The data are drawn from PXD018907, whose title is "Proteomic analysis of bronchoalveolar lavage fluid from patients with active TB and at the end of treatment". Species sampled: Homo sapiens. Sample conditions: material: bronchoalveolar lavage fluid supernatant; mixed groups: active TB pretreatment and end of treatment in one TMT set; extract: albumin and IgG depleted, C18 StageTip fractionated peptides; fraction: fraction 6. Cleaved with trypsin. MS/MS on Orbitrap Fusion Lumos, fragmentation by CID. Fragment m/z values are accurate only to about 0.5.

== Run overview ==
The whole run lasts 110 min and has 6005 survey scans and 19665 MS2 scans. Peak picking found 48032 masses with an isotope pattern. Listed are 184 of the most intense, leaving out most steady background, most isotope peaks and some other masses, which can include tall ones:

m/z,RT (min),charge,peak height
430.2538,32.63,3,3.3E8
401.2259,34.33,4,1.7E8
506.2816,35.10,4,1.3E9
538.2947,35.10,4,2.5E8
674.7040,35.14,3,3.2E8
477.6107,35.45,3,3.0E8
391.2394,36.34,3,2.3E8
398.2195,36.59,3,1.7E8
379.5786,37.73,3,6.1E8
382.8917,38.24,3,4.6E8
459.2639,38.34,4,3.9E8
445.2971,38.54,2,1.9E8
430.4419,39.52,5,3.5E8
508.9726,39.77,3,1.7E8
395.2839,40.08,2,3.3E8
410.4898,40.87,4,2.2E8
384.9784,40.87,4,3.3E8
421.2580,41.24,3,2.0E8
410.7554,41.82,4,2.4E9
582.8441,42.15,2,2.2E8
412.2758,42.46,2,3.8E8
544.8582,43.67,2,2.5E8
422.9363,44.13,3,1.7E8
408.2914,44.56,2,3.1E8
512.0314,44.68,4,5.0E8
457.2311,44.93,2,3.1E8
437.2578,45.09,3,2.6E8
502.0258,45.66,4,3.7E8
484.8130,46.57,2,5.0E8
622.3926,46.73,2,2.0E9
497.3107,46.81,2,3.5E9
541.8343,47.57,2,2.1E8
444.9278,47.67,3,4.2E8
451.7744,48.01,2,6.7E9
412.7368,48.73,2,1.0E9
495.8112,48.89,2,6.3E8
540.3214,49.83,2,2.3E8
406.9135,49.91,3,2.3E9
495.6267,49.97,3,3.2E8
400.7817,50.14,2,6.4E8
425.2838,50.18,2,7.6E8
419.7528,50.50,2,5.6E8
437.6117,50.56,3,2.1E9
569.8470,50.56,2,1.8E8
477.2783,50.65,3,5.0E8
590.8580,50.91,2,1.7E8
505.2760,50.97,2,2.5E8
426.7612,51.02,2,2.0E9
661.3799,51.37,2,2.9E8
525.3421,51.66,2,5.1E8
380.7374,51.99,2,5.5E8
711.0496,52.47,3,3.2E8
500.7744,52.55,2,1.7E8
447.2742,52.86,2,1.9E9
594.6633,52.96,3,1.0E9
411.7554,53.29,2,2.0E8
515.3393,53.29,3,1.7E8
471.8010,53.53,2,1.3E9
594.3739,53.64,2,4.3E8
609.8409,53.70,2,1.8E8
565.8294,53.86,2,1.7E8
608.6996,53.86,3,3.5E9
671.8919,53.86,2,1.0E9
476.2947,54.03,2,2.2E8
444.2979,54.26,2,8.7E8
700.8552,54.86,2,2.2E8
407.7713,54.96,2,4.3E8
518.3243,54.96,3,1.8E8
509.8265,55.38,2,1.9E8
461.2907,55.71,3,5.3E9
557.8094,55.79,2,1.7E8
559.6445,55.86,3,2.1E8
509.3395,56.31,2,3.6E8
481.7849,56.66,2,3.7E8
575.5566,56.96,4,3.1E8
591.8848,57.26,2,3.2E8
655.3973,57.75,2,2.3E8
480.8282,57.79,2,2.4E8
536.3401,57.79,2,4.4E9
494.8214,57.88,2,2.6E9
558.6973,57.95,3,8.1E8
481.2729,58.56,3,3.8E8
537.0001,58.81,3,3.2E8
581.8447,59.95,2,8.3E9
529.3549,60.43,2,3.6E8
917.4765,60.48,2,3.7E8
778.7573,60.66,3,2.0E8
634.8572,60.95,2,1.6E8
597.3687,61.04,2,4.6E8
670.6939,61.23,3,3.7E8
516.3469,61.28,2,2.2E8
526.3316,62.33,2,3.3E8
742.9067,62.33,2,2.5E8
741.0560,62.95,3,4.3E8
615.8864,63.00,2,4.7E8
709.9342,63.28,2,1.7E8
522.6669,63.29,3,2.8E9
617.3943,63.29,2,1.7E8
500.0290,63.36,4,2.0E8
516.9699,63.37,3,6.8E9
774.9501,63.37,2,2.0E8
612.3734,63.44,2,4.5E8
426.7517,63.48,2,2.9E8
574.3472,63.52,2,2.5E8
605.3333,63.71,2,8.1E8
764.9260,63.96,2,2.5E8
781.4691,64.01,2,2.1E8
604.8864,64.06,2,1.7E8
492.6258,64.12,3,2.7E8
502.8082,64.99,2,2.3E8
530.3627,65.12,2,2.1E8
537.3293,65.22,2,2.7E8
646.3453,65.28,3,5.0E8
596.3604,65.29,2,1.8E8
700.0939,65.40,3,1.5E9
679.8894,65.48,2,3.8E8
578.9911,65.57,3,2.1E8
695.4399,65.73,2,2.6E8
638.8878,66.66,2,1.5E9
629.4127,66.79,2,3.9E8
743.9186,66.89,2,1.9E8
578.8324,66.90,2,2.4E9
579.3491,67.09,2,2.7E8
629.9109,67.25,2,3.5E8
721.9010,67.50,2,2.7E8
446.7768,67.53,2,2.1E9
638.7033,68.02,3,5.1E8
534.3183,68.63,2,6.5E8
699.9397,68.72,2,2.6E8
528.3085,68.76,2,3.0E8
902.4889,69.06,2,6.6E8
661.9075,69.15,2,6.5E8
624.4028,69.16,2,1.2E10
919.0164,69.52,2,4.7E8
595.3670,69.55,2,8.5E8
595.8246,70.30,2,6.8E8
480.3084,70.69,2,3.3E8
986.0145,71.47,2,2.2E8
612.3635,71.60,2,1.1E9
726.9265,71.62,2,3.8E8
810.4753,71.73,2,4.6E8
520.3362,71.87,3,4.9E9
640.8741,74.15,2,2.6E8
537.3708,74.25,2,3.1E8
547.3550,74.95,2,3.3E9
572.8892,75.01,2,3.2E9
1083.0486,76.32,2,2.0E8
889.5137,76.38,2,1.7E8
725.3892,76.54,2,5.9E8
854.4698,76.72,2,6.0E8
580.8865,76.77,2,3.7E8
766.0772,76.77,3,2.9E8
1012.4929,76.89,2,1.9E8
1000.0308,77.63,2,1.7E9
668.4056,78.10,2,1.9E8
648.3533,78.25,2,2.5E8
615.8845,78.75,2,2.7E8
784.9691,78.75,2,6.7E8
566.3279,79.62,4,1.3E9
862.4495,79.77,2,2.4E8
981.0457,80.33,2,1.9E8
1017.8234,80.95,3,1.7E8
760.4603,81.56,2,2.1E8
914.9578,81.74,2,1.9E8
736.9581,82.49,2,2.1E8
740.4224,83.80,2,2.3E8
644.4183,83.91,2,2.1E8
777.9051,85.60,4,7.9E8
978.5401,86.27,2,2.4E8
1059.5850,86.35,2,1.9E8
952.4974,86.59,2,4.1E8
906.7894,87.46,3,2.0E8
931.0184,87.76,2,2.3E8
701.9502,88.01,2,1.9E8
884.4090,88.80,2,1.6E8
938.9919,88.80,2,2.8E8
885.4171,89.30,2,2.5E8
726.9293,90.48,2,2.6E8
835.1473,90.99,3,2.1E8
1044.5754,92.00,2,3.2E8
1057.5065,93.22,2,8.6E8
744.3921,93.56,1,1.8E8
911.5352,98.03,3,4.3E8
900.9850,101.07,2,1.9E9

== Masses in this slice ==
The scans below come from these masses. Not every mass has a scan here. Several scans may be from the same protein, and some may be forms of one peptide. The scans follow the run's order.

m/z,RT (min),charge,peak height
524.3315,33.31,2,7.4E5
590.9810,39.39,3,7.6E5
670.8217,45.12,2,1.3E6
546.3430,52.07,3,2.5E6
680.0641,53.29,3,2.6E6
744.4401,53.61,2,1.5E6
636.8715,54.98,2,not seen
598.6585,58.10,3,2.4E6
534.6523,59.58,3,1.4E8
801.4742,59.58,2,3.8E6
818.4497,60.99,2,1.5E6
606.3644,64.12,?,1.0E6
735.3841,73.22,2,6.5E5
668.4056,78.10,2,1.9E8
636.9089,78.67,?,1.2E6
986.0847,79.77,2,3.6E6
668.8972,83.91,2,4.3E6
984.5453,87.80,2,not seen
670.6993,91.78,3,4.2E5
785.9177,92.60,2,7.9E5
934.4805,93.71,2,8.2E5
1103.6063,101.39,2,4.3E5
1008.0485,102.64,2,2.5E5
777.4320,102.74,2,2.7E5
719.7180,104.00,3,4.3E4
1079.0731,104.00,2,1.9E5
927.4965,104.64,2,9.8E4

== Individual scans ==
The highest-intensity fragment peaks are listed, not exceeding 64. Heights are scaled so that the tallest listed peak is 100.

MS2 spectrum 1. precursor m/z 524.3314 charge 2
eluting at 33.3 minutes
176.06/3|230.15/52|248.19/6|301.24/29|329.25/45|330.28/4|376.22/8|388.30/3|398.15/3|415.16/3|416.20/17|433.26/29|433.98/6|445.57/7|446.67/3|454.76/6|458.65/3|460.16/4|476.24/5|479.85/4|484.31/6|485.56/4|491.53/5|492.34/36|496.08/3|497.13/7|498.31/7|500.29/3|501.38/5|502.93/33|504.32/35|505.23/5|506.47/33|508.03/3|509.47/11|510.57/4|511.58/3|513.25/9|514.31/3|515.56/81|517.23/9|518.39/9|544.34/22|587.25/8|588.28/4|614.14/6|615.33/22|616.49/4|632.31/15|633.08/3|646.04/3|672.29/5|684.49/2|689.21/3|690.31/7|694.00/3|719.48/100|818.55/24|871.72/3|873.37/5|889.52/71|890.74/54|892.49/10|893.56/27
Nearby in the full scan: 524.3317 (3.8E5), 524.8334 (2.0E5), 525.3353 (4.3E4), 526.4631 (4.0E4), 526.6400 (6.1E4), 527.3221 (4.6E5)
Leading candidate: [TMT6plex]-TGGVAGK[TMT6plex]
P(correct): 40%
Source protein: Uncharacterized protein C4orf54 (C4orf54, D6RIA3), if the peptide is right
Annotation: 515.56 -> prec-H2O++, 504.32 -> y3, 433.26 -> y2, 615.33 -> b5, 544.34 -> b4, 416.20 -> y2-NH3, 376.22 -> y1, 672.29 -> b6, 505.23 -> y3 isotope, 616.49 -> b5 isotope, 388.30 -> b2

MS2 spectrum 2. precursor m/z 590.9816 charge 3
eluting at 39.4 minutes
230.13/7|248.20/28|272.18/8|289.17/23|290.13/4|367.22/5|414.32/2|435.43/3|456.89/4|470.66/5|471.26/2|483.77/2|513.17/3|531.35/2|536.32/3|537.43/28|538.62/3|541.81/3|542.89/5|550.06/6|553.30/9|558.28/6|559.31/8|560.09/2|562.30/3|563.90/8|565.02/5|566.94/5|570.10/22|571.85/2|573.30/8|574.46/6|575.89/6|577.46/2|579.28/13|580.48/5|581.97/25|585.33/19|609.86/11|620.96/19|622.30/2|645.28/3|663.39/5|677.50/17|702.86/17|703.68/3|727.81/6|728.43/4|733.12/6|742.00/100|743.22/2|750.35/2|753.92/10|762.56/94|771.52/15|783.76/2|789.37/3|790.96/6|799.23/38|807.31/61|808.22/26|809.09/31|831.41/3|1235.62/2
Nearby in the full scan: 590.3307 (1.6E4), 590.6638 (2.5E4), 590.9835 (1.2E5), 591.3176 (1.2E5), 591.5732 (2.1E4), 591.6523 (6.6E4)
Leading candidate: unidentified

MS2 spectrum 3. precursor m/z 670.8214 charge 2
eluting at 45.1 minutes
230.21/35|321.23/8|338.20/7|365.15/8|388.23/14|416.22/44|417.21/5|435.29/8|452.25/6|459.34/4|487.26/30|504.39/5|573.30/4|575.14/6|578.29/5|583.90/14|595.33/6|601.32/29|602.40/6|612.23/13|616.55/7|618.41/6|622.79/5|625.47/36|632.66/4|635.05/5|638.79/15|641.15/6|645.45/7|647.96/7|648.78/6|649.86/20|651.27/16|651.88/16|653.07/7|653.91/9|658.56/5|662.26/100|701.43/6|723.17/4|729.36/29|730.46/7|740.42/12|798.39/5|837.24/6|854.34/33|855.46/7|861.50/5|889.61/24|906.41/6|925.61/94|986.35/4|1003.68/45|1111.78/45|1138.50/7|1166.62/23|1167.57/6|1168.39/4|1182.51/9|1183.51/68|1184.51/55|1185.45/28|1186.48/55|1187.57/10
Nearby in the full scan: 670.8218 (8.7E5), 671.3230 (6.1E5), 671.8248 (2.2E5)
Leading candidate: [TMT6plex]-WANQC[Carbamidomethyl]NYR
P(correct): 99%
Source protein: Cysteine-rich secretory protein 3 (CRISP3, P54108)
Annotation: 662.26 -> prec-H2O++, 925.61 -> y7, 416.22 -> b1, 854.34 -> y6, 487.26 -> b2, 729.36 -> b4, 601.32 -> b3, 1166.62 -> b7, 388.23 -> a1, 612.23 -> y4, 740.42 -> y5, 435.29 -> y3-NH3, 321.23 -> y2-NH3, 1138.50 -> a7, 855.46 -> y6 isotope, 338.20 -> y2, 730.46 -> b4 isotope, 602.40 -> b3 isotope, 837.24 -> y6-NH3, 701.43 -> a4, 452.25 -> y3, 1167.57 -> b7 isotope, 417.21 -> b1 isotope, 861.50 -> a5, 573.30 -> a3, 986.35 -> b6-NH3, 459.34 -> a2

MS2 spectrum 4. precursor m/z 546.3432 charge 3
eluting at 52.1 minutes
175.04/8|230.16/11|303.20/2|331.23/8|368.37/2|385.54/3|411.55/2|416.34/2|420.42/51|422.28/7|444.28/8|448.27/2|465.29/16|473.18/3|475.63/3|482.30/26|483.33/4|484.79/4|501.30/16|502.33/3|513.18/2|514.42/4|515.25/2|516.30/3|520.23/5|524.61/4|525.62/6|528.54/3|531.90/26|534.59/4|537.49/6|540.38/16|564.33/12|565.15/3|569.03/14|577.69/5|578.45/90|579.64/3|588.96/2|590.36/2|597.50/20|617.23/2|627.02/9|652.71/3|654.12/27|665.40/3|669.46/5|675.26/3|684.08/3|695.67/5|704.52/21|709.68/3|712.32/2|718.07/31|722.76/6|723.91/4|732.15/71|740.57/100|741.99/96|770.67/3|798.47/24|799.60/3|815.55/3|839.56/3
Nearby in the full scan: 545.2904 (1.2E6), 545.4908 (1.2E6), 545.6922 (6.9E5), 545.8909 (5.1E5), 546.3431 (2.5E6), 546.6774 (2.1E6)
Leading candidate: [TMT6plex]-TLGPAEK[TMT6plex]PPLR
P(correct): 99%
Source protein: CapZ-interacting protein (RCSD1, Q6JBY9)
Annotation: 578.45 -> b7++, 732.15 -> b10++, 420.42 -> y5++, 654.12 -> y10++, 482.30 -> y4, 798.47 -> b6, 597.50 -> y9++, 465.29 -> y4-NH3, 501.30 -> b3, 540.38 -> prec-H2O+++, 569.03 -> y8++, 627.02 -> b8++, 175.04 -> y1, 331.23 -> b1, 444.28 -> b2, 669.46 -> b5, 484.79 -> y6++, 799.60 -> b6 isotope, 839.56 -> y5, 502.33 -> b3 isotope, 303.20 -> a1, 416.34 -> a2

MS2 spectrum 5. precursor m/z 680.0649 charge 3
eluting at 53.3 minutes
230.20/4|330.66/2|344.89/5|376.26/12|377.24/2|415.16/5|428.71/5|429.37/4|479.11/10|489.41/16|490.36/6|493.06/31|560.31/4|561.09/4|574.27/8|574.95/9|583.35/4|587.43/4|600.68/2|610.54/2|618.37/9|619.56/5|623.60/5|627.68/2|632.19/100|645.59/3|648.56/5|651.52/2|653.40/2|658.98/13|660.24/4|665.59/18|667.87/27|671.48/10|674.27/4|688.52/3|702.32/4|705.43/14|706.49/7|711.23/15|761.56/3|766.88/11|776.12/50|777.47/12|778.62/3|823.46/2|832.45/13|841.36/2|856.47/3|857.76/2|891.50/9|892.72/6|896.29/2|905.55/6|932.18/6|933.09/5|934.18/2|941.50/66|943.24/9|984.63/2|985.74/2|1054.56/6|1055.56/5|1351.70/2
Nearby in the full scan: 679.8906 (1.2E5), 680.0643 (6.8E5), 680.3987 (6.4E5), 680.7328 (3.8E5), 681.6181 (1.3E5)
Leading candidate: [TMT6plex]-K[TMT6plex]TPAQYDASELK[TMT6plex]
P(correct): 99%
Source protein: Annexin A2 (ANXA2, P07355) (or a close relative)
Annotation: 632.19 -> b7++, 493.06 -> b5++, 667.87 -> b8++, 489.41 -> y2, 711.23 -> b9++, 705.43 -> y4, 832.45 -> b11++, 376.26 -> y1, 766.88 -> b10-NH3++ or b10-H2O++, 671.48 -> b2-NH3, 891.50 -> y6, 618.37 -> y3, 574.27 -> b6++, 706.49 -> y4 isotope, 490.36 -> y2 isotope, 1054.56 -> y7, 344.89 -> b2++, 587.43 -> b1, 688.52 -> b2, 856.47 -> b4, 984.63 -> b5, 377.24 -> y1 isotope

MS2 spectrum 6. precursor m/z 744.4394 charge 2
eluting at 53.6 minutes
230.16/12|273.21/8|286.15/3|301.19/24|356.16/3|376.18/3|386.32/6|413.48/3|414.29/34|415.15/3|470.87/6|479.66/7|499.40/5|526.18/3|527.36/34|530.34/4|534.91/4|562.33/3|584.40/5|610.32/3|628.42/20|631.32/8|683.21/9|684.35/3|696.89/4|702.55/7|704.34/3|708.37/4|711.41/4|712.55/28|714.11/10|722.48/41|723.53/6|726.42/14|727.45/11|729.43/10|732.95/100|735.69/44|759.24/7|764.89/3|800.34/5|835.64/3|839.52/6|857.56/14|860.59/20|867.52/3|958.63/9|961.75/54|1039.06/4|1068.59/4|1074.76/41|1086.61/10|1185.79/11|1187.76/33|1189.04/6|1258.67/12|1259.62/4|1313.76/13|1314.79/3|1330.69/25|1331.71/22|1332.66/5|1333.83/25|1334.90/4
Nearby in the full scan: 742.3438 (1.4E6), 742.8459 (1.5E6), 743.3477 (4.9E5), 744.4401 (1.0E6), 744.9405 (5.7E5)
Leading candidate: [TMT6plex]-ALLTTQTQVQR
P(correct): 99%
Source protein: Cysteine-rich secretory protein 3 (CRISP3, P54108)
Annotation: 961.75 -> y8, 735.69 -> prec-H2O++, 1074.76 -> y9, 414.29 -> b2, 527.36 -> b3, 1187.76 -> y10, 301.19 -> b1, 860.59 -> y7, 628.42 -> b4, 857.56 -> b6, 1313.76 -> b10, 1185.79 -> b9, 729.43 -> b5, 1086.61 -> b8, 958.63 -> b7, 273.21 -> a1, 631.32 -> y5, 386.32 -> a2, 839.52 -> b6-H2O, 499.40 -> a3, 530.34 -> y4, 1068.59 -> b8-H2O, 711.41 -> b5-H2O, 610.32 -> b4-H2O, 286.15 -> y2-NH3, 1314.79 -> b10 isotope, 415.15 -> b2 isotope

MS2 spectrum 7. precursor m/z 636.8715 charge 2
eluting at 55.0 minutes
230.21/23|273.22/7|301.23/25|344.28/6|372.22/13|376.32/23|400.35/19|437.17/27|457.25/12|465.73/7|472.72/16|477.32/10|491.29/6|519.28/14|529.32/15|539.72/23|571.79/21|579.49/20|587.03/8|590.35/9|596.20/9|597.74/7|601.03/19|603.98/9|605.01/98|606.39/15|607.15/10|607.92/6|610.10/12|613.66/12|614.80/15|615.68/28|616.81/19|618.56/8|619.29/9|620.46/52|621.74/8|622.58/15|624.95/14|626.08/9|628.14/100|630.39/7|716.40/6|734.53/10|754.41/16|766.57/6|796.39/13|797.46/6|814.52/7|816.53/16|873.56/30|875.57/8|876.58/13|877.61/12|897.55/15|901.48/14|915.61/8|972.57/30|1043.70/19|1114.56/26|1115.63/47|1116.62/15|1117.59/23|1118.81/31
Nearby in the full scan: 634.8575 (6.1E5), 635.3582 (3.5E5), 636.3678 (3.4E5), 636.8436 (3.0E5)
Leading candidate: [TMT6plex]-AAFSQYK[TMT6plex]
P(correct): 99%
Source protein: Pulmonary surfactant-associated protein D (SFTPD, P35247)
Annotation: 628.14 -> prec-H2O++, 972.57 -> y6, 301.23 -> b1, 376.32 -> y1, 754.41 -> y4, 606.39 -> b4, 897.55 -> b6, 901.48 -> y5, 519.28 -> b3, 372.22 -> b2, 734.53 -> b5, 273.22 -> a1, 344.28 -> a2, 716.40 -> b5-H2O, 491.29 -> a3

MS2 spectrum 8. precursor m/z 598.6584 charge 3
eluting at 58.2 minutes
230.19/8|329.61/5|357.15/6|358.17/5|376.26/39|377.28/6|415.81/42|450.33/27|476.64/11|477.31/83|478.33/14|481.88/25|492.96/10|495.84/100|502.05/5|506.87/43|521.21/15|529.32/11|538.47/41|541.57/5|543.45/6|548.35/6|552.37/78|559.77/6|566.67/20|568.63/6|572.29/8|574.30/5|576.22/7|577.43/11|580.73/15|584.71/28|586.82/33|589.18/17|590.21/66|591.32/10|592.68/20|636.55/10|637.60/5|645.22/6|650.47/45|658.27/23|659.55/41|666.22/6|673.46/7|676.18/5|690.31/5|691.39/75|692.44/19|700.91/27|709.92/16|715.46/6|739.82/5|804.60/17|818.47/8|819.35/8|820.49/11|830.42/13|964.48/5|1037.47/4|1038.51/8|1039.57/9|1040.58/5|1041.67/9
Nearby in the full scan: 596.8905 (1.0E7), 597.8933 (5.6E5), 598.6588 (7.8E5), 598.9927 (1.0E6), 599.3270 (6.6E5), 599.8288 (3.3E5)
Leading candidate: [TMT6plex]-SGFHGDC[Carbamidomethyl]LTLTK[TMT6plex]
P(correct): 99%
Source protein: Proteasome subunit beta type-1 (PSMB1, P20618)
Annotation: 495.84 -> b7++, 477.31 -> y2, 552.37 -> b8++, 691.39 -> y4, 590.21 -> y3, 650.47 -> b10-H2O++, 415.81 -> b6++, 659.55 -> b10++, 376.26 -> y1, 700.91 -> b11-H2O++, 658.27 -> b4, 592.68 -> prec-H2O+++, 692.44 -> y4 isotope, 804.60 -> y5, 709.92 -> b11++, 521.21 -> b3, 478.33 -> y2 isotope, 830.42 -> b6, 591.32 -> y3 isotope, 572.29 -> y3-H2O, 673.46 -> y4-H2O, 377.28 -> y1 isotope, 559.77 -> y8-H2O++, 715.46 -> b5, 964.48 -> y6, 329.61 -> b4++, 739.82 -> y11++

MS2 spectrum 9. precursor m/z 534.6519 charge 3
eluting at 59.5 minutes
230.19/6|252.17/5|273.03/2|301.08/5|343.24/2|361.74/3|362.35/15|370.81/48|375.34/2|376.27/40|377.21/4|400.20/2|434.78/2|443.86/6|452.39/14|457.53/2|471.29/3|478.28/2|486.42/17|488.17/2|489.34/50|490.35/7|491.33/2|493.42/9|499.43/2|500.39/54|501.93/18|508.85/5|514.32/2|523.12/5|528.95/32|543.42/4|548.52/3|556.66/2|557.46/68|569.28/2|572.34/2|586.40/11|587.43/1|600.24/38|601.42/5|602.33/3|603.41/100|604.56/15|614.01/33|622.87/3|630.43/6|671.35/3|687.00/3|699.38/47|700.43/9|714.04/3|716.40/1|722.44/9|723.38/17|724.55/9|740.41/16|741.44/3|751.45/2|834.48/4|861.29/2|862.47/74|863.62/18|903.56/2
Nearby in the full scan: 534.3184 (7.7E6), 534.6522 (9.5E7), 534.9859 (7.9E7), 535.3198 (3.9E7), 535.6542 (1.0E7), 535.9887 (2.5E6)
Leading candidate: [TMT6plex]-IGAEVYHNLK[TMT6plex]
P(correct): 99%
Source protein: Alpha-enolase (ENO1, P06733)
Annotation: 603.41 -> y3, 862.47 -> b6, 557.46 -> b8++, 500.39 -> b7++, 489.34 -> y2, 370.81 -> y4++, 699.38 -> b5, 376.27 -> y1, 600.24 -> b4, 614.01 -> b9++, 528.95 -> prec-H2O+++, 863.62 -> b6 isotope, 501.93 -> y6++, 723.38 -> y4-NH3, 740.41 -> y4, 604.56 -> y3 isotope, 452.39 -> y5++, 586.40 -> y3-NH3, 724.55 -> y4-NH3 isotope, 722.44 -> y4-H2O, 700.43 -> b5 isotope, 490.35 -> y2 isotope, 630.43 -> y9++, 601.42 -> b4 isotope, 377.21 -> y1 isotope, 741.44 -> y4 isotope, 343.24 -> b1, 587.43 -> y3-NH3 isotope

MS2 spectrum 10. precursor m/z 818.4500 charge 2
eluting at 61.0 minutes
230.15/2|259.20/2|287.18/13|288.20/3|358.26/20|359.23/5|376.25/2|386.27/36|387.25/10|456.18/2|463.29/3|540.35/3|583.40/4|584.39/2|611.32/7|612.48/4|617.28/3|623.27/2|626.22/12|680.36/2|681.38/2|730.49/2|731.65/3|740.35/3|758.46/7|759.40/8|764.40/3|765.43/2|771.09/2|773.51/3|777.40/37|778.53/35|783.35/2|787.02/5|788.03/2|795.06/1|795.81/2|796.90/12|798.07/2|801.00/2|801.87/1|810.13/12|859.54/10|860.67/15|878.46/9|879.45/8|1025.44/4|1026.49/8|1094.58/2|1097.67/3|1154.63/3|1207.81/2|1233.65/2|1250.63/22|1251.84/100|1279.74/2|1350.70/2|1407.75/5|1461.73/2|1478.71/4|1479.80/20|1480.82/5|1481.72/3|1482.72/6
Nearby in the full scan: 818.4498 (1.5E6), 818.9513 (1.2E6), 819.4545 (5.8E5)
Leading candidate: [TMT6plex]-GVPGAFTPGC[Carbamidomethyl]SK[TMT6plex]
P(correct): 99%
Source protein: Peroxiredoxin-5, mitochondrial (PRDX5, P30044)
Annotation: 777.40 -> y5, 386.27 -> b2, 1250.63 -> y10, 358.26 -> a2 or y1-H2O, 287.18 -> b1, 626.22 -> y10++, 859.54 -> b7, 387.25 -> b2 isotope, 878.46 -> y6, 759.40 -> y5-H2O, 611.32 -> b5, 758.46 -> b6, 1025.44 -> y7, 583.40 -> a5, 740.35 -> b6-H2O, 540.35 -> b4, 463.29 -> y2, 1233.65 -> y10-NH3, 259.20 -> a1, 680.36 -> y4, 376.25 -> y1

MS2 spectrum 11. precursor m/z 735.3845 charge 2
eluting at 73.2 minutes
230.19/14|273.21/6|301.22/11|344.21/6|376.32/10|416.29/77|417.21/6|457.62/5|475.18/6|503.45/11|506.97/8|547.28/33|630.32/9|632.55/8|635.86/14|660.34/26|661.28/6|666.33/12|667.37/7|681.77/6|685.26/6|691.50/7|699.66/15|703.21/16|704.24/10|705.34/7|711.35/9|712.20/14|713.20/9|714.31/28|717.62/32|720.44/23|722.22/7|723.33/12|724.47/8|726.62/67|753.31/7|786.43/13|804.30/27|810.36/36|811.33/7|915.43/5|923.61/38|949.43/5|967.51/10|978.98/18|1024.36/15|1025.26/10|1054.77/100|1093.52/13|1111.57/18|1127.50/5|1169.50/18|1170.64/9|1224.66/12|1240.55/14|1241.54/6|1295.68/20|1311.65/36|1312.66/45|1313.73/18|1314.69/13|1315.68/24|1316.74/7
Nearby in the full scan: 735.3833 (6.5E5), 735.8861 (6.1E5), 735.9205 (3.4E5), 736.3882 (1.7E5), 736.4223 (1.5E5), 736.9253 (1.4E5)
Leading candidate: [TMT6plex]-ADMLGSYGSLAR
P(correct): 99%
Source protein: Proteasome subunit beta type-4 (PSMB4, P28070)
Annotation: 1054.77 -> y10, 416.29 -> b2, 726.62 -> prec-H2O++, 923.61 -> y9, 810.36 -> y8, 547.28 -> b3, 717.62 -> b5, 804.30 -> b6, 660.34 -> b4, 1295.68 -> b11, 1169.50 -> y11, 1111.57 -> b9, 1024.36 -> b8, 786.43 -> b6-H2O, 1093.52 -> b9-H2O, 666.33 -> y6, 1224.66 -> b10, 301.22 -> b1, 503.45 -> y5, 967.51 -> b7, 1025.26 -> b8 isotope, 1170.64 -> y11 isotope, 753.31 -> y7, 811.33 -> y8 isotope, 273.21 -> a1, 661.28 -> b4 isotope, 417.21 -> b2 isotope, 949.43 -> b7-H2O

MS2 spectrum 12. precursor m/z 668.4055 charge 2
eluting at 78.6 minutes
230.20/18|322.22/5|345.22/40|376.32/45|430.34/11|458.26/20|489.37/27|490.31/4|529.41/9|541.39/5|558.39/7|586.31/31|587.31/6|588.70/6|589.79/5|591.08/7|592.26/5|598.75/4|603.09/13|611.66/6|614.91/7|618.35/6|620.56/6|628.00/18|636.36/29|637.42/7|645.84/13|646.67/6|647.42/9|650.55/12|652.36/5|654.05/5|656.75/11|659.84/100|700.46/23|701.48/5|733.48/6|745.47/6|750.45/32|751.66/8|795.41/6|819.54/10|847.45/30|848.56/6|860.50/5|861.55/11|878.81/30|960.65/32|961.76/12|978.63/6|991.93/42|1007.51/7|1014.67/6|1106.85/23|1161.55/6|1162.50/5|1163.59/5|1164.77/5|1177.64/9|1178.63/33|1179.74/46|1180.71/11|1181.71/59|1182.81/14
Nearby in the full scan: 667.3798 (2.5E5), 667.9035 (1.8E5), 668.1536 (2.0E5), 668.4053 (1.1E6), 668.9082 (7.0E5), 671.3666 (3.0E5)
Leading candidate: [TMT6plex]-DLQNFLK[TMT6plex]
P(correct): 99%
Source protein: Protein S100-A9 (S100A9, P06702)
Annotation: 659.84 -> prec-H2O++, 376.32 -> y1, 345.22 -> b1, 960.65 -> b6, 750.45 -> y4, 586.31 -> b3, 847.45 -> b5, 636.36 -> y3, 489.37 -> y2, 700.46 -> b4, 458.26 -> b2, 961.76 -> b6 isotope, 861.55 -> y5-NH3, 430.34 -> a2, 637.42 -> y3 isotope, 558.39 -> a3, 733.48 -> y4-NH3, 587.31 -> b3 isotope, 848.56 -> b5 isotope, 618.35 -> y3-H2O, 860.50 -> y5-H2O, 701.48 -> b4 isotope, 490.31 -> y2 isotope

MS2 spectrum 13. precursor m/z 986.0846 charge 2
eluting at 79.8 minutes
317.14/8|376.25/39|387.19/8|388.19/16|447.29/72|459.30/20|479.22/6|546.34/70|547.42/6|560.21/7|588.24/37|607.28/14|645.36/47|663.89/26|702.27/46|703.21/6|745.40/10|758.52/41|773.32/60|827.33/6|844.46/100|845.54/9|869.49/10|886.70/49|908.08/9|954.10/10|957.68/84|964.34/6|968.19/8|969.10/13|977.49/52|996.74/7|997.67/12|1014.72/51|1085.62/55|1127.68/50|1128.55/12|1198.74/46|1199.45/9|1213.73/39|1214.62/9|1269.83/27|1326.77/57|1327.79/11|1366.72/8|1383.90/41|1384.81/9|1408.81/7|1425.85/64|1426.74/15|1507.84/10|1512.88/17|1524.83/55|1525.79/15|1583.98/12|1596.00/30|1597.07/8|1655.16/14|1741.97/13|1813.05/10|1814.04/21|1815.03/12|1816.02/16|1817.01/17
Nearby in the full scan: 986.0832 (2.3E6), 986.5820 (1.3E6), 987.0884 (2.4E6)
Leading candidate: [TMT6plex]-SAAENAALQQLVVAK[TMT6plex]
P(correct): 99%
Source protein: Pulmonary surfactant-associated protein D (SFTPD, P35247)
Annotation: 844.46 -> b7, 447.29 -> y2, 546.34 -> y3, 1425.85 -> b12, 773.32 -> b6, 1326.77 -> b11, 1524.83 -> b13, 1085.62 -> b9, 977.49 -> prec-H2O++, 1014.72 -> y7, 1127.68 -> y8, 886.70 -> y6, 645.36 -> y4, 1198.74 -> y9, 702.27 -> b5, 1383.90 -> y11, 758.52 -> y5, 376.25 -> y1, 1213.73 -> b10, 588.24 -> b4, 1596.00 -> b14, 1269.83 -> y10, 459.30 -> b3, 1512.88 -> y12, 388.19 -> b2, 1426.74 -> b12 isotope, 1525.79 -> b13 isotope, 1655.16 -> y14, 1128.55 -> y8 isotope, 1583.98 -> y13, 997.67 -> y7-NH3, 1327.79 -> b11 isotope, 869.49 -> y6-NH3, 1507.84 -> b13-NH3, 745.40 -> a6, 845.54 -> b7 isotope, 1214.62 -> b10 isotope, 1384.81 -> y11 isotope, 1597.07 -> b14 isotope, 317.14 -> b1, 1408.81 -> b12-NH3, 560.21 -> a4, 996.74 -> y7-H2O, 827.33 -> b7-NH3, 703.21 -> b5 isotope, 547.42 -> y3 isotope

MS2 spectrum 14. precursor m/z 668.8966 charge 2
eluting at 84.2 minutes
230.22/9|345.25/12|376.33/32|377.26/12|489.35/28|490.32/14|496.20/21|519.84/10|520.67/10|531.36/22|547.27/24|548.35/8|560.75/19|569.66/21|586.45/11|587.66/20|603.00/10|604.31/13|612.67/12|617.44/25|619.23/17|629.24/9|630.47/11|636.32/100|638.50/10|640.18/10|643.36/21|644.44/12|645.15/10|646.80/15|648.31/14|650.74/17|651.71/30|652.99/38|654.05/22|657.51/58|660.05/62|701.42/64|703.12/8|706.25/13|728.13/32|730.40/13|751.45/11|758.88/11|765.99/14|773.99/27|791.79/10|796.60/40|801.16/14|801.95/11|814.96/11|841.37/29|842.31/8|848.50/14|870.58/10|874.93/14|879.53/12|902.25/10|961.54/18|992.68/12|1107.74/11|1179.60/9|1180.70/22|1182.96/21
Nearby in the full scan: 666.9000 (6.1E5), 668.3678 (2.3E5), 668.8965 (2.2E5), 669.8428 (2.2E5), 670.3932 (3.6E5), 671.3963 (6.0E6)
Against scan 12, this peptide measures about 0.98 Da heavier. Recurring here: that scan's b1, b3, y1, y2 and y3.
Leading candidate: [TMT6plex]-DLQN[Deamidated]FLK[TMT6plex]
P(correct): 99%
Source protein: Protein S100-A9 (S100A9, P06702)
Annotation: 636.32 -> y3, 701.42 -> b4, 660.05 -> prec-H2O++, 376.33 -> y1, 489.35 -> y2, 961.54 -> b6, 848.50 -> b5, 345.25 -> b1, 992.68 -> y6, 879.53 -> y5, 751.45 -> y4, 586.45 -> b3

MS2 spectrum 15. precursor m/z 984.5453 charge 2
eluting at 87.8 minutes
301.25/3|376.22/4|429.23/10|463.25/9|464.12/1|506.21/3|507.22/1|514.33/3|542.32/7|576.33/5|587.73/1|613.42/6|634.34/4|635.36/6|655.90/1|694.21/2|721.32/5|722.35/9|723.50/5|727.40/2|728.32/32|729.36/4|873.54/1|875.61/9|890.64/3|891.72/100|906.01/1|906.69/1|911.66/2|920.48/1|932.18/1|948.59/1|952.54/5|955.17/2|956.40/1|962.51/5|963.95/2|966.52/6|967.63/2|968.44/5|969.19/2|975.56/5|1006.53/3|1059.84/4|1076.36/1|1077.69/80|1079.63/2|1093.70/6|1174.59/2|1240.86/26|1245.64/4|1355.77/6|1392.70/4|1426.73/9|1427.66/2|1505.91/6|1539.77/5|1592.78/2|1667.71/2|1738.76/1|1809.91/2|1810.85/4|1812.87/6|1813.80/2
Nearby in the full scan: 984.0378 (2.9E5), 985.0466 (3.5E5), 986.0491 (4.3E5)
Leading candidate: [TMT6plex]-AQIADFSDPAFISK[TMT6plex]
P(correct): 99%
Source protein: Heparin cofactor 2 (SERPIND1, P05546)
Annotation: 891.72 -> y6, 1077.69 -> b8, 728.32 -> b5, 1240.86 -> y9, 429.23 -> b2, 875.61 -> b6, 1426.73 -> y11, 463.25 -> y2, 542.32 -> b3, 613.42 -> b4, 1505.91 -> b12, 1355.77 -> y10, 1093.70 -> y8, 576.33 -> y3, 962.51 -> b7, 1539.77 -> y12, 975.56 -> prec-H2O++, 1392.70 -> b11, 729.36 -> b5 isotope, 1245.64 -> b10, 376.22 -> y1, 1006.53 -> y7, 514.33 -> a3, 301.25 -> b1, 1592.78 -> b13, 1427.66 -> y11 isotope, 1174.59 -> b9, 464.12 -> y2 isotope

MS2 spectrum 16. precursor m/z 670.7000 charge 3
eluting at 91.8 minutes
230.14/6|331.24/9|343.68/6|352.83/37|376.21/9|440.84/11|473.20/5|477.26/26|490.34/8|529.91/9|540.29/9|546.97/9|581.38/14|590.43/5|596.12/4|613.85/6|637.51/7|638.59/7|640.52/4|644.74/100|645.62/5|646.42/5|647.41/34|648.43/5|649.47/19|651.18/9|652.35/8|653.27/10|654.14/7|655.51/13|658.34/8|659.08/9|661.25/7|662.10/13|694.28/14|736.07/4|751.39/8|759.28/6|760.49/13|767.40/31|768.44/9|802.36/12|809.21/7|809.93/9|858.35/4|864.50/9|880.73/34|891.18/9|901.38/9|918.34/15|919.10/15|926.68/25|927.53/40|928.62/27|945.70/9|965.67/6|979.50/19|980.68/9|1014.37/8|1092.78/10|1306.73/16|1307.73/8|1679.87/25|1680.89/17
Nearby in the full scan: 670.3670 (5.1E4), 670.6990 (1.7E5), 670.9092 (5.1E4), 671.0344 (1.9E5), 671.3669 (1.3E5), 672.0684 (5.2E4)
Leading candidate: [TMT6plex]-YFLNLVLVDEEDRR
P(correct): 99%
Source protein: Vacuolar protein sorting-associated protein 26A (VPS26A, O75436)
Annotation: 644.74 -> b9-H2O++, 352.83 -> y5++, 880.73 -> b5, 767.40 -> b4, 1679.87 -> b12, 979.50 -> b6, 1680.89 -> b12 isotope, 1306.73 -> b9, 918.34 -> y7, 802.36 -> y6-NH3, 440.84 -> b5++, 1092.78 -> b7, 653.27 -> b3, 901.38 -> y7-NH3, 331.24 -> y2, 540.29 -> b2, 768.44 -> b4 isotope, 980.68 -> b6 isotope, 546.97 -> b7++, 809.93 -> y13++, 1307.73 -> b9 isotope, 1014.37 -> y8-NH3, 490.34 -> b6++, 736.07 -> y12++

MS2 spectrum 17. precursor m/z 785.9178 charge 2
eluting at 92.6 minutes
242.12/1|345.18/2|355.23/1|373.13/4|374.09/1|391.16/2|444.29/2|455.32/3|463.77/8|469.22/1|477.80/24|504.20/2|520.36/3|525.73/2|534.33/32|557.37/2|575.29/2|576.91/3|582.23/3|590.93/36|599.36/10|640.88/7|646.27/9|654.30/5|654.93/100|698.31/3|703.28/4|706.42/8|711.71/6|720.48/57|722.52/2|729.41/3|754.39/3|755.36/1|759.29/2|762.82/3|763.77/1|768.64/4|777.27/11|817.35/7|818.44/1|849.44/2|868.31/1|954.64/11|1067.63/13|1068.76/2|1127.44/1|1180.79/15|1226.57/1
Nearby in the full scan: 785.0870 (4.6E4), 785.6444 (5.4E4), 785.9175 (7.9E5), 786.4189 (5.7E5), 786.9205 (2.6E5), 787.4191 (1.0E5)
Leading candidate: [TMT6plex]-DVMQNHLLQML
P(correct): 99%
Source protein: Glucose-6-phosphate 1-dehydrogenase (G6PD, P11413)
Annotation: 654.93 -> b9++, 720.48 -> b10++, 590.93 -> b8++, 534.33 -> b7++, 477.80 -> b6++, 1180.79 -> b8, 1067.63 -> b7, 777.27 -> prec-H2O++, 954.64 -> b6, 599.36 -> y5-H2O, 817.35 -> b5, 373.13 -> y3-H2O, 703.28 -> b4, 754.39 -> y6, 1068.76 -> b7 isotope, 755.36 -> y6 isotope, 374.09 -> y3-H2O isotope, 818.44 -> b5 isotope

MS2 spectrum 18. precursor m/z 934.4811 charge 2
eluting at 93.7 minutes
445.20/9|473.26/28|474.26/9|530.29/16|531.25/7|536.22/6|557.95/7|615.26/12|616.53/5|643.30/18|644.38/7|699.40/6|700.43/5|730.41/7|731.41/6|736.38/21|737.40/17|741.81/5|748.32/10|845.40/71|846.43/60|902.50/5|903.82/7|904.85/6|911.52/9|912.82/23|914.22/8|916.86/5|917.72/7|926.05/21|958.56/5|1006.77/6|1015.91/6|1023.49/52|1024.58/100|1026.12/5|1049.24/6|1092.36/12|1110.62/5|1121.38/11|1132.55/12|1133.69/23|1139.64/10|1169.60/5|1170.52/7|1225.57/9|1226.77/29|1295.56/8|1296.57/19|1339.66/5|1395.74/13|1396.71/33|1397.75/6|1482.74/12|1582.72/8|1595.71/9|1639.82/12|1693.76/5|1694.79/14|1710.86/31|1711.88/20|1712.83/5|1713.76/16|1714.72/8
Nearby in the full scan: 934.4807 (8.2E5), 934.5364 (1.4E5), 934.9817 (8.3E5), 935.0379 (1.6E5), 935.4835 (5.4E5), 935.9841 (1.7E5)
Leading candidate: [TMT6plex]-GWGISDGTEYWIVR
P(correct): 99%
Source protein: Cathepsin Z (CTSZ, Q9UBR2)
Annotation: 845.40 -> b6, 1023.49 -> y8, 473.26 -> b2, 736.38 -> y5, 643.30 -> b4, 530.29 -> b3, 1395.74 -> y12, 1132.55 -> b9, 445.20 -> a2, 1225.57 -> y10, 474.26 -> b2 isotope, 1295.56 -> b10, 730.41 -> b5, 644.38 -> b4 isotope, 531.25 -> b3 isotope, 902.50 -> b7, 1693.76 -> b13

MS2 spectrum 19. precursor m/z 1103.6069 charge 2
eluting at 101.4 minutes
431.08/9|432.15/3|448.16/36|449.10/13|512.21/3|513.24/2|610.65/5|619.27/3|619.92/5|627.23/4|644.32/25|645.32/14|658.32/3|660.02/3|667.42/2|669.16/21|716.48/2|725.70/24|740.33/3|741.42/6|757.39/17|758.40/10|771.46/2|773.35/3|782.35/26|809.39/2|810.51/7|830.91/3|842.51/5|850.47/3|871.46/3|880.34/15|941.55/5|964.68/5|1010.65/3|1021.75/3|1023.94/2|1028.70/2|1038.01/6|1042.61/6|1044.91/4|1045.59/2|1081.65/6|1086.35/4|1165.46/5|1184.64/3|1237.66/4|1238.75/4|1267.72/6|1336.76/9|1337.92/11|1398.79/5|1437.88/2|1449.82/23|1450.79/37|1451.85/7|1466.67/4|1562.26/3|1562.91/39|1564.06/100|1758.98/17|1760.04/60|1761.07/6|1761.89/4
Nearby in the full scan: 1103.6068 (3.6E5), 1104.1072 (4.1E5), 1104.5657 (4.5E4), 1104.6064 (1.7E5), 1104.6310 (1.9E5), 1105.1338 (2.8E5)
Leading candidate: [TMT6plex]-HIADLAGNSEVILPVPAFN
P(correct): 99%
Source protein: Alpha-enolase (ENO1, P06733)
Annotation: 1562.91 -> b13, 448.16 -> y4, 644.32 -> y6, 725.70 -> b12++, 1449.82 -> b12, 669.16 -> b11++, 1758.98 -> b15, 757.39 -> y7, 645.32 -> y6 isotope, 449.10 -> y4 isotope, 758.40 -> y7 isotope, 1336.76 -> b11, 1081.65 -> y10-NH3, 1237.66 -> b10, 627.23 -> y6-NH3, 1238.75 -> b10 isotope, 740.33 -> y7-NH3, 850.47 -> b6

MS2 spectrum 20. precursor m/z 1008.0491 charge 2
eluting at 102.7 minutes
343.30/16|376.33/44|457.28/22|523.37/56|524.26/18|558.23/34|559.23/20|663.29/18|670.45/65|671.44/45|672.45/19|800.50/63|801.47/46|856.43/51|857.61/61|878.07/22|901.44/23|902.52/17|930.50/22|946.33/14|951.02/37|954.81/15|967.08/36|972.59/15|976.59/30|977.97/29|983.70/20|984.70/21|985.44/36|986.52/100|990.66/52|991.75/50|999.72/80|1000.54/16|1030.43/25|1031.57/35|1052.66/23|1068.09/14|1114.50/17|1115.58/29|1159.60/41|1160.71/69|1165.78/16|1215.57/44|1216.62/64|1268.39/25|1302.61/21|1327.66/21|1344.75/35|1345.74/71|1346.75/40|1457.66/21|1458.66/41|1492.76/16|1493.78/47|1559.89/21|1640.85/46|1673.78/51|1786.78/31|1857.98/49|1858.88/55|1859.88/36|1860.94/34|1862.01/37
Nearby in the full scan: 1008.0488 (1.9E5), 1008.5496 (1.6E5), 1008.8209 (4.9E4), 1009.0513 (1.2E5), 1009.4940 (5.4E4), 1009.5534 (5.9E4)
Leading candidate: [TMT6plex]-LNTLETEEWFFK[TMT6plex]
P(correct): 99%
Source protein: Tyrosine-protein kinase Lyn (LYN, P07948)
Annotation: 1345.74 -> b9, 670.45 -> y3, 800.50 -> b5, 523.37 -> y2, 856.43 -> y4, 1215.57 -> y7, 376.33 -> y1, 1159.60 -> b8, 1346.75 -> b9 isotope, 985.44 -> y5, 1344.75 -> y8, 558.23 -> b3 or y6++, 1030.43 -> b7, 901.44 -> b6, 457.28 -> b2, 1457.66 -> y9, 1327.66 -> b9-H2O or y8-NH3, 524.26 -> y2 isotope, 902.52 -> b6 isotope, 1114.50 -> y6, 343.30 -> b1, 1492.76 -> b10

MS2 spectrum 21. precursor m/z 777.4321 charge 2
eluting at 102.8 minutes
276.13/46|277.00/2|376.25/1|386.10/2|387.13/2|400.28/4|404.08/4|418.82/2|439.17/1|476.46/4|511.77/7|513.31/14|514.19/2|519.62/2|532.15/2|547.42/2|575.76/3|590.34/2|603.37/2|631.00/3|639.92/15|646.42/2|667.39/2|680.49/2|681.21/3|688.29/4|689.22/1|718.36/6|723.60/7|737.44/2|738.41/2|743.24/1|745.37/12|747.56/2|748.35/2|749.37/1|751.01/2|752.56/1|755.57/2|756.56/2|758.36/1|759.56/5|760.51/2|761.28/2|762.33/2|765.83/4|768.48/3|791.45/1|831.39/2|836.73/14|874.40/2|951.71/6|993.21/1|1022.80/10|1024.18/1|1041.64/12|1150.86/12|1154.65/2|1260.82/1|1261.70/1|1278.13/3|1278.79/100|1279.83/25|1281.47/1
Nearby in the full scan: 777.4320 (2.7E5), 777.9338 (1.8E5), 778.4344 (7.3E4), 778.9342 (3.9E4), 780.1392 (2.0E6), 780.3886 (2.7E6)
Leading candidate: [TMT6plex]-AVLPLLDAQQPC[Carbamidomethyl]
P(correct): 99%
Source protein: Twinfilin-2 (TWF2, Q6IBS0)
Annotation: 1278.79 -> b10, 276.13 -> y2, 1279.83 -> b10 isotope, 836.73 -> b6, 513.31 -> b3, 1150.86 -> b9, 1041.64 -> y9, 1022.80 -> b8, 723.60 -> b5, 951.71 -> b7, 718.36 -> y6, 400.28 -> b2, 404.08 -> y3, 768.48 -> prec-H2O++, 532.15 -> y4, 603.37 -> y5, 1154.65 -> y10, 831.39 -> y7

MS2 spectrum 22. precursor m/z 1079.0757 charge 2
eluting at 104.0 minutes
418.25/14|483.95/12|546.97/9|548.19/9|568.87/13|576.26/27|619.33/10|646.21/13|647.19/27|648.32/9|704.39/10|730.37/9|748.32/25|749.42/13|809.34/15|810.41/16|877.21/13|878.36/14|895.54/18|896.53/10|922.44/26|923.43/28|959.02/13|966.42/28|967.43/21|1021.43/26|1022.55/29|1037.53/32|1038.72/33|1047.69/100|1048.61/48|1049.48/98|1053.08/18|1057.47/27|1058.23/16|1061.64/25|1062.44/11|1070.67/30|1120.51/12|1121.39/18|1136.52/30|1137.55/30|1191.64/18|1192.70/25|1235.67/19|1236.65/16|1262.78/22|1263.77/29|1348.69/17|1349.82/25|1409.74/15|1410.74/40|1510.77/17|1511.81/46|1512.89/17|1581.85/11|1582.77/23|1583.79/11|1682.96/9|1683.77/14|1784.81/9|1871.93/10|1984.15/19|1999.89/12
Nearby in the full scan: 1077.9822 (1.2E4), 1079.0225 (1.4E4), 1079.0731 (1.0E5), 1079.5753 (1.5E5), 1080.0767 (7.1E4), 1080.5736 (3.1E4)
Leading candidate: [TMT6plex]-GSTTATFAAVVLYVENER
P(correct): 99%
Source protein: Glucose-6-phosphate 1-dehydrogenase (G6PD, P11413)
Annotation: 1511.81 -> b13, 1037.53 -> b9, 1136.52 -> b10, 966.42 -> b8, 647.19 -> b5, 576.26 -> b4, 1021.43 -> y8, 922.44 -> y7, 748.32 -> b6, 967.43 -> b8 isotope, 1235.67 -> b11, 895.54 -> b7, 1191.64 -> y10, 1348.69 -> b12, 1510.77 -> y13, 1512.89 -> b13 isotope, 1236.65 -> b11 isotope, 809.34 -> y6, 1409.74 -> y12, 418.25 -> y3, 878.36 -> b7-NH3, 749.42 -> b6 isotope, 646.21 -> y5, 1120.51 -> y9, 1581.85 -> y14, 896.53 -> b7 isotope, 619.33 -> a5, 1682.96 -> y15, 548.19 -> a4, 730.37 -> b6-H2O, 648.32 -> b5 isotope

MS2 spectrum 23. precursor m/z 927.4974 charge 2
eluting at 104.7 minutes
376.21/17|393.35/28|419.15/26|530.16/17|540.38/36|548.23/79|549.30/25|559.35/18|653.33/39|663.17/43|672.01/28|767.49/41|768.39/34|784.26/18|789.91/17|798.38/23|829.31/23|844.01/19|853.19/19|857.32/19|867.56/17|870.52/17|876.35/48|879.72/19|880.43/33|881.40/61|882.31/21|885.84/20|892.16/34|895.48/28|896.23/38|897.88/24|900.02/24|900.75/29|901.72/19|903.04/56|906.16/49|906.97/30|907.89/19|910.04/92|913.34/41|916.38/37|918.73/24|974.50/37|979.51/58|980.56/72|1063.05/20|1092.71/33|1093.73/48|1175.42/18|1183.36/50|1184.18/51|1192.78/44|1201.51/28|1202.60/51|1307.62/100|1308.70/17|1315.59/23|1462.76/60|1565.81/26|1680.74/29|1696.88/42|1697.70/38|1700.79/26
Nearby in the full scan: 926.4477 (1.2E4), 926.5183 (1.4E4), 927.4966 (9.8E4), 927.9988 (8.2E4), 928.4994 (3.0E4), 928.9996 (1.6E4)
Against scan 16, the neutral mass is about 156.10 Da lighter. Recurring here: that scan's b2, b3, b4, b5, b6 and b7.
Leading candidate: [TMT6plex]-YFLNLVLVDEEDR
P(correct): 99%
Source protein: Vacuolar protein sorting-associated protein 26A (VPS26A, O75436)
Annotation: 548.23 -> y4, 979.51 -> b6, 663.17 -> y5, 767.49 -> b4, 653.33 -> b3, 974.50 -> y8, 540.38 -> b2, 1092.71 -> b7, 880.43 -> b5, 393.35 -> b1, 1201.51 -> y10, 419.15 -> y3, 549.30 -> y4 isotope, 918.73 -> prec-H2O++, 857.32 -> y7-H2O, 530.16 -> y4-H2O

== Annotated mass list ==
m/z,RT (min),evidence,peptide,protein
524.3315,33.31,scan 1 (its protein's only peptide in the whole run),[TMT6plex]-TGGVAGK[TMT6plex] (only a guess),"C4orf54, if the peptide is right (rests on one peptide)"
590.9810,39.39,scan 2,no label,-
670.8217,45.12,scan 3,[TMT6plex]-WANQC[Carbamidomethyl]NYR,CRISP3
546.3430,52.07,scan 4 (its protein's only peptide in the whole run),[TMT6plex]-TLGPAEK[TMT6plex]PPLR,RCSD1 (rests on one peptide)
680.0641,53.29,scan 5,[TMT6plex]-K[TMT6plex]TPAQYDASELK[TMT6plex],ANXA2 (or a close relative)
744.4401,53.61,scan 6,[TMT6plex]-ALLTTQTQVQR,CRISP3
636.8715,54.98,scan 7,[TMT6plex]-AAFSQYK[TMT6plex],SFTPD
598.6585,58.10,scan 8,[TMT6plex]-SGFHGDC[Carbamidomethyl]LTLTK[TMT6plex],PSMB1
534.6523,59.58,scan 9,[TMT6plex]-IGAEVYHNLK[TMT6plex],ENO1
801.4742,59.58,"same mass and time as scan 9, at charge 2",[TMT6plex]-IGAEVYHNLK[TMT6plex],ENO1
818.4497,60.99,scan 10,[TMT6plex]-GVPGAFTPGC[Carbamidomethyl]SK[TMT6plex],PRDX5
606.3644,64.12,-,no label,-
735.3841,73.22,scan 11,[TMT6plex]-ADMLGSYGSLAR,PSMB4
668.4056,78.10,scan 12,[TMT6plex]-DLQNFLK[TMT6plex],S100A9
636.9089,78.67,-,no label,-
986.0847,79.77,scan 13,[TMT6plex]-SAAENAALQQLVVAK[TMT6plex],SFTPD
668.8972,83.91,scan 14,[TMT6plex]-DLQN[Deamidated]FLK[TMT6plex],S100A9
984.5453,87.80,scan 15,[TMT6plex]-AQIADFSDPAFISK[TMT6plex],SERPIND1
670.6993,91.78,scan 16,[TMT6plex]-YFLNLVLVDEEDRR,VPS26A
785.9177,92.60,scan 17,[TMT6plex]-DVMQNHLLQML,G6PD
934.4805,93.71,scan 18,[TMT6plex]-GWGISDGTEYWIVR,CTSZ
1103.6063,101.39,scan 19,[TMT6plex]-HIADLAGNSEVILPVPAFN,ENO1
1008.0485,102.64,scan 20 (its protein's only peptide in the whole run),[TMT6plex]-LNTLETEEWFFK[TMT6plex],LYN (rests on one peptide)
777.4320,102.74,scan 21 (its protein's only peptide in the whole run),[TMT6plex]-AVLPLLDAQQPC[Carbamidomethyl],TWF2 (rests on one peptide)
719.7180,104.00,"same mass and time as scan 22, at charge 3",[TMT6plex]-GSTTATFAAVVLYVENER,G6PD
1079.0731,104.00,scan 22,[TMT6plex]-GSTTATFAAVVLYVENER,G6PD
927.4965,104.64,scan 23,[TMT6plex]-YFLNLVLVDEEDR,VPS26A

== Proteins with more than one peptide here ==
- Scans 3 and 6: 2 peptides of Cysteine-rich secretory protein 3 (CRISP3, P54108). These scans cover residues 30-40 and 76-83 of its 245 residues.
- Scans 7 and 13: 2 peptides of Pulmonary surfactant-associated protein D (SFTPD, P35247). These scans cover residues 243-249 and 293-307 of its 375 residues.
- Scans 9 and 19: 2 peptides of Alpha-enolase (ENO1, P06733). These scans cover residues 133-151 and 184-193 of its 434 residues.
- Scans 16 and 23: 2 peptides of Vacuolar protein sorting-associated protein 26A (VPS26A, O75436). These scans cover residues 272-285 of its 327 residues.
- Scans 17 and 22: 2 peptides of Glucose-6-phosphate 1-dehydrogenase (G6PD, P11413). These scans cover residues 258-268 and 331-348 of its 515 residues.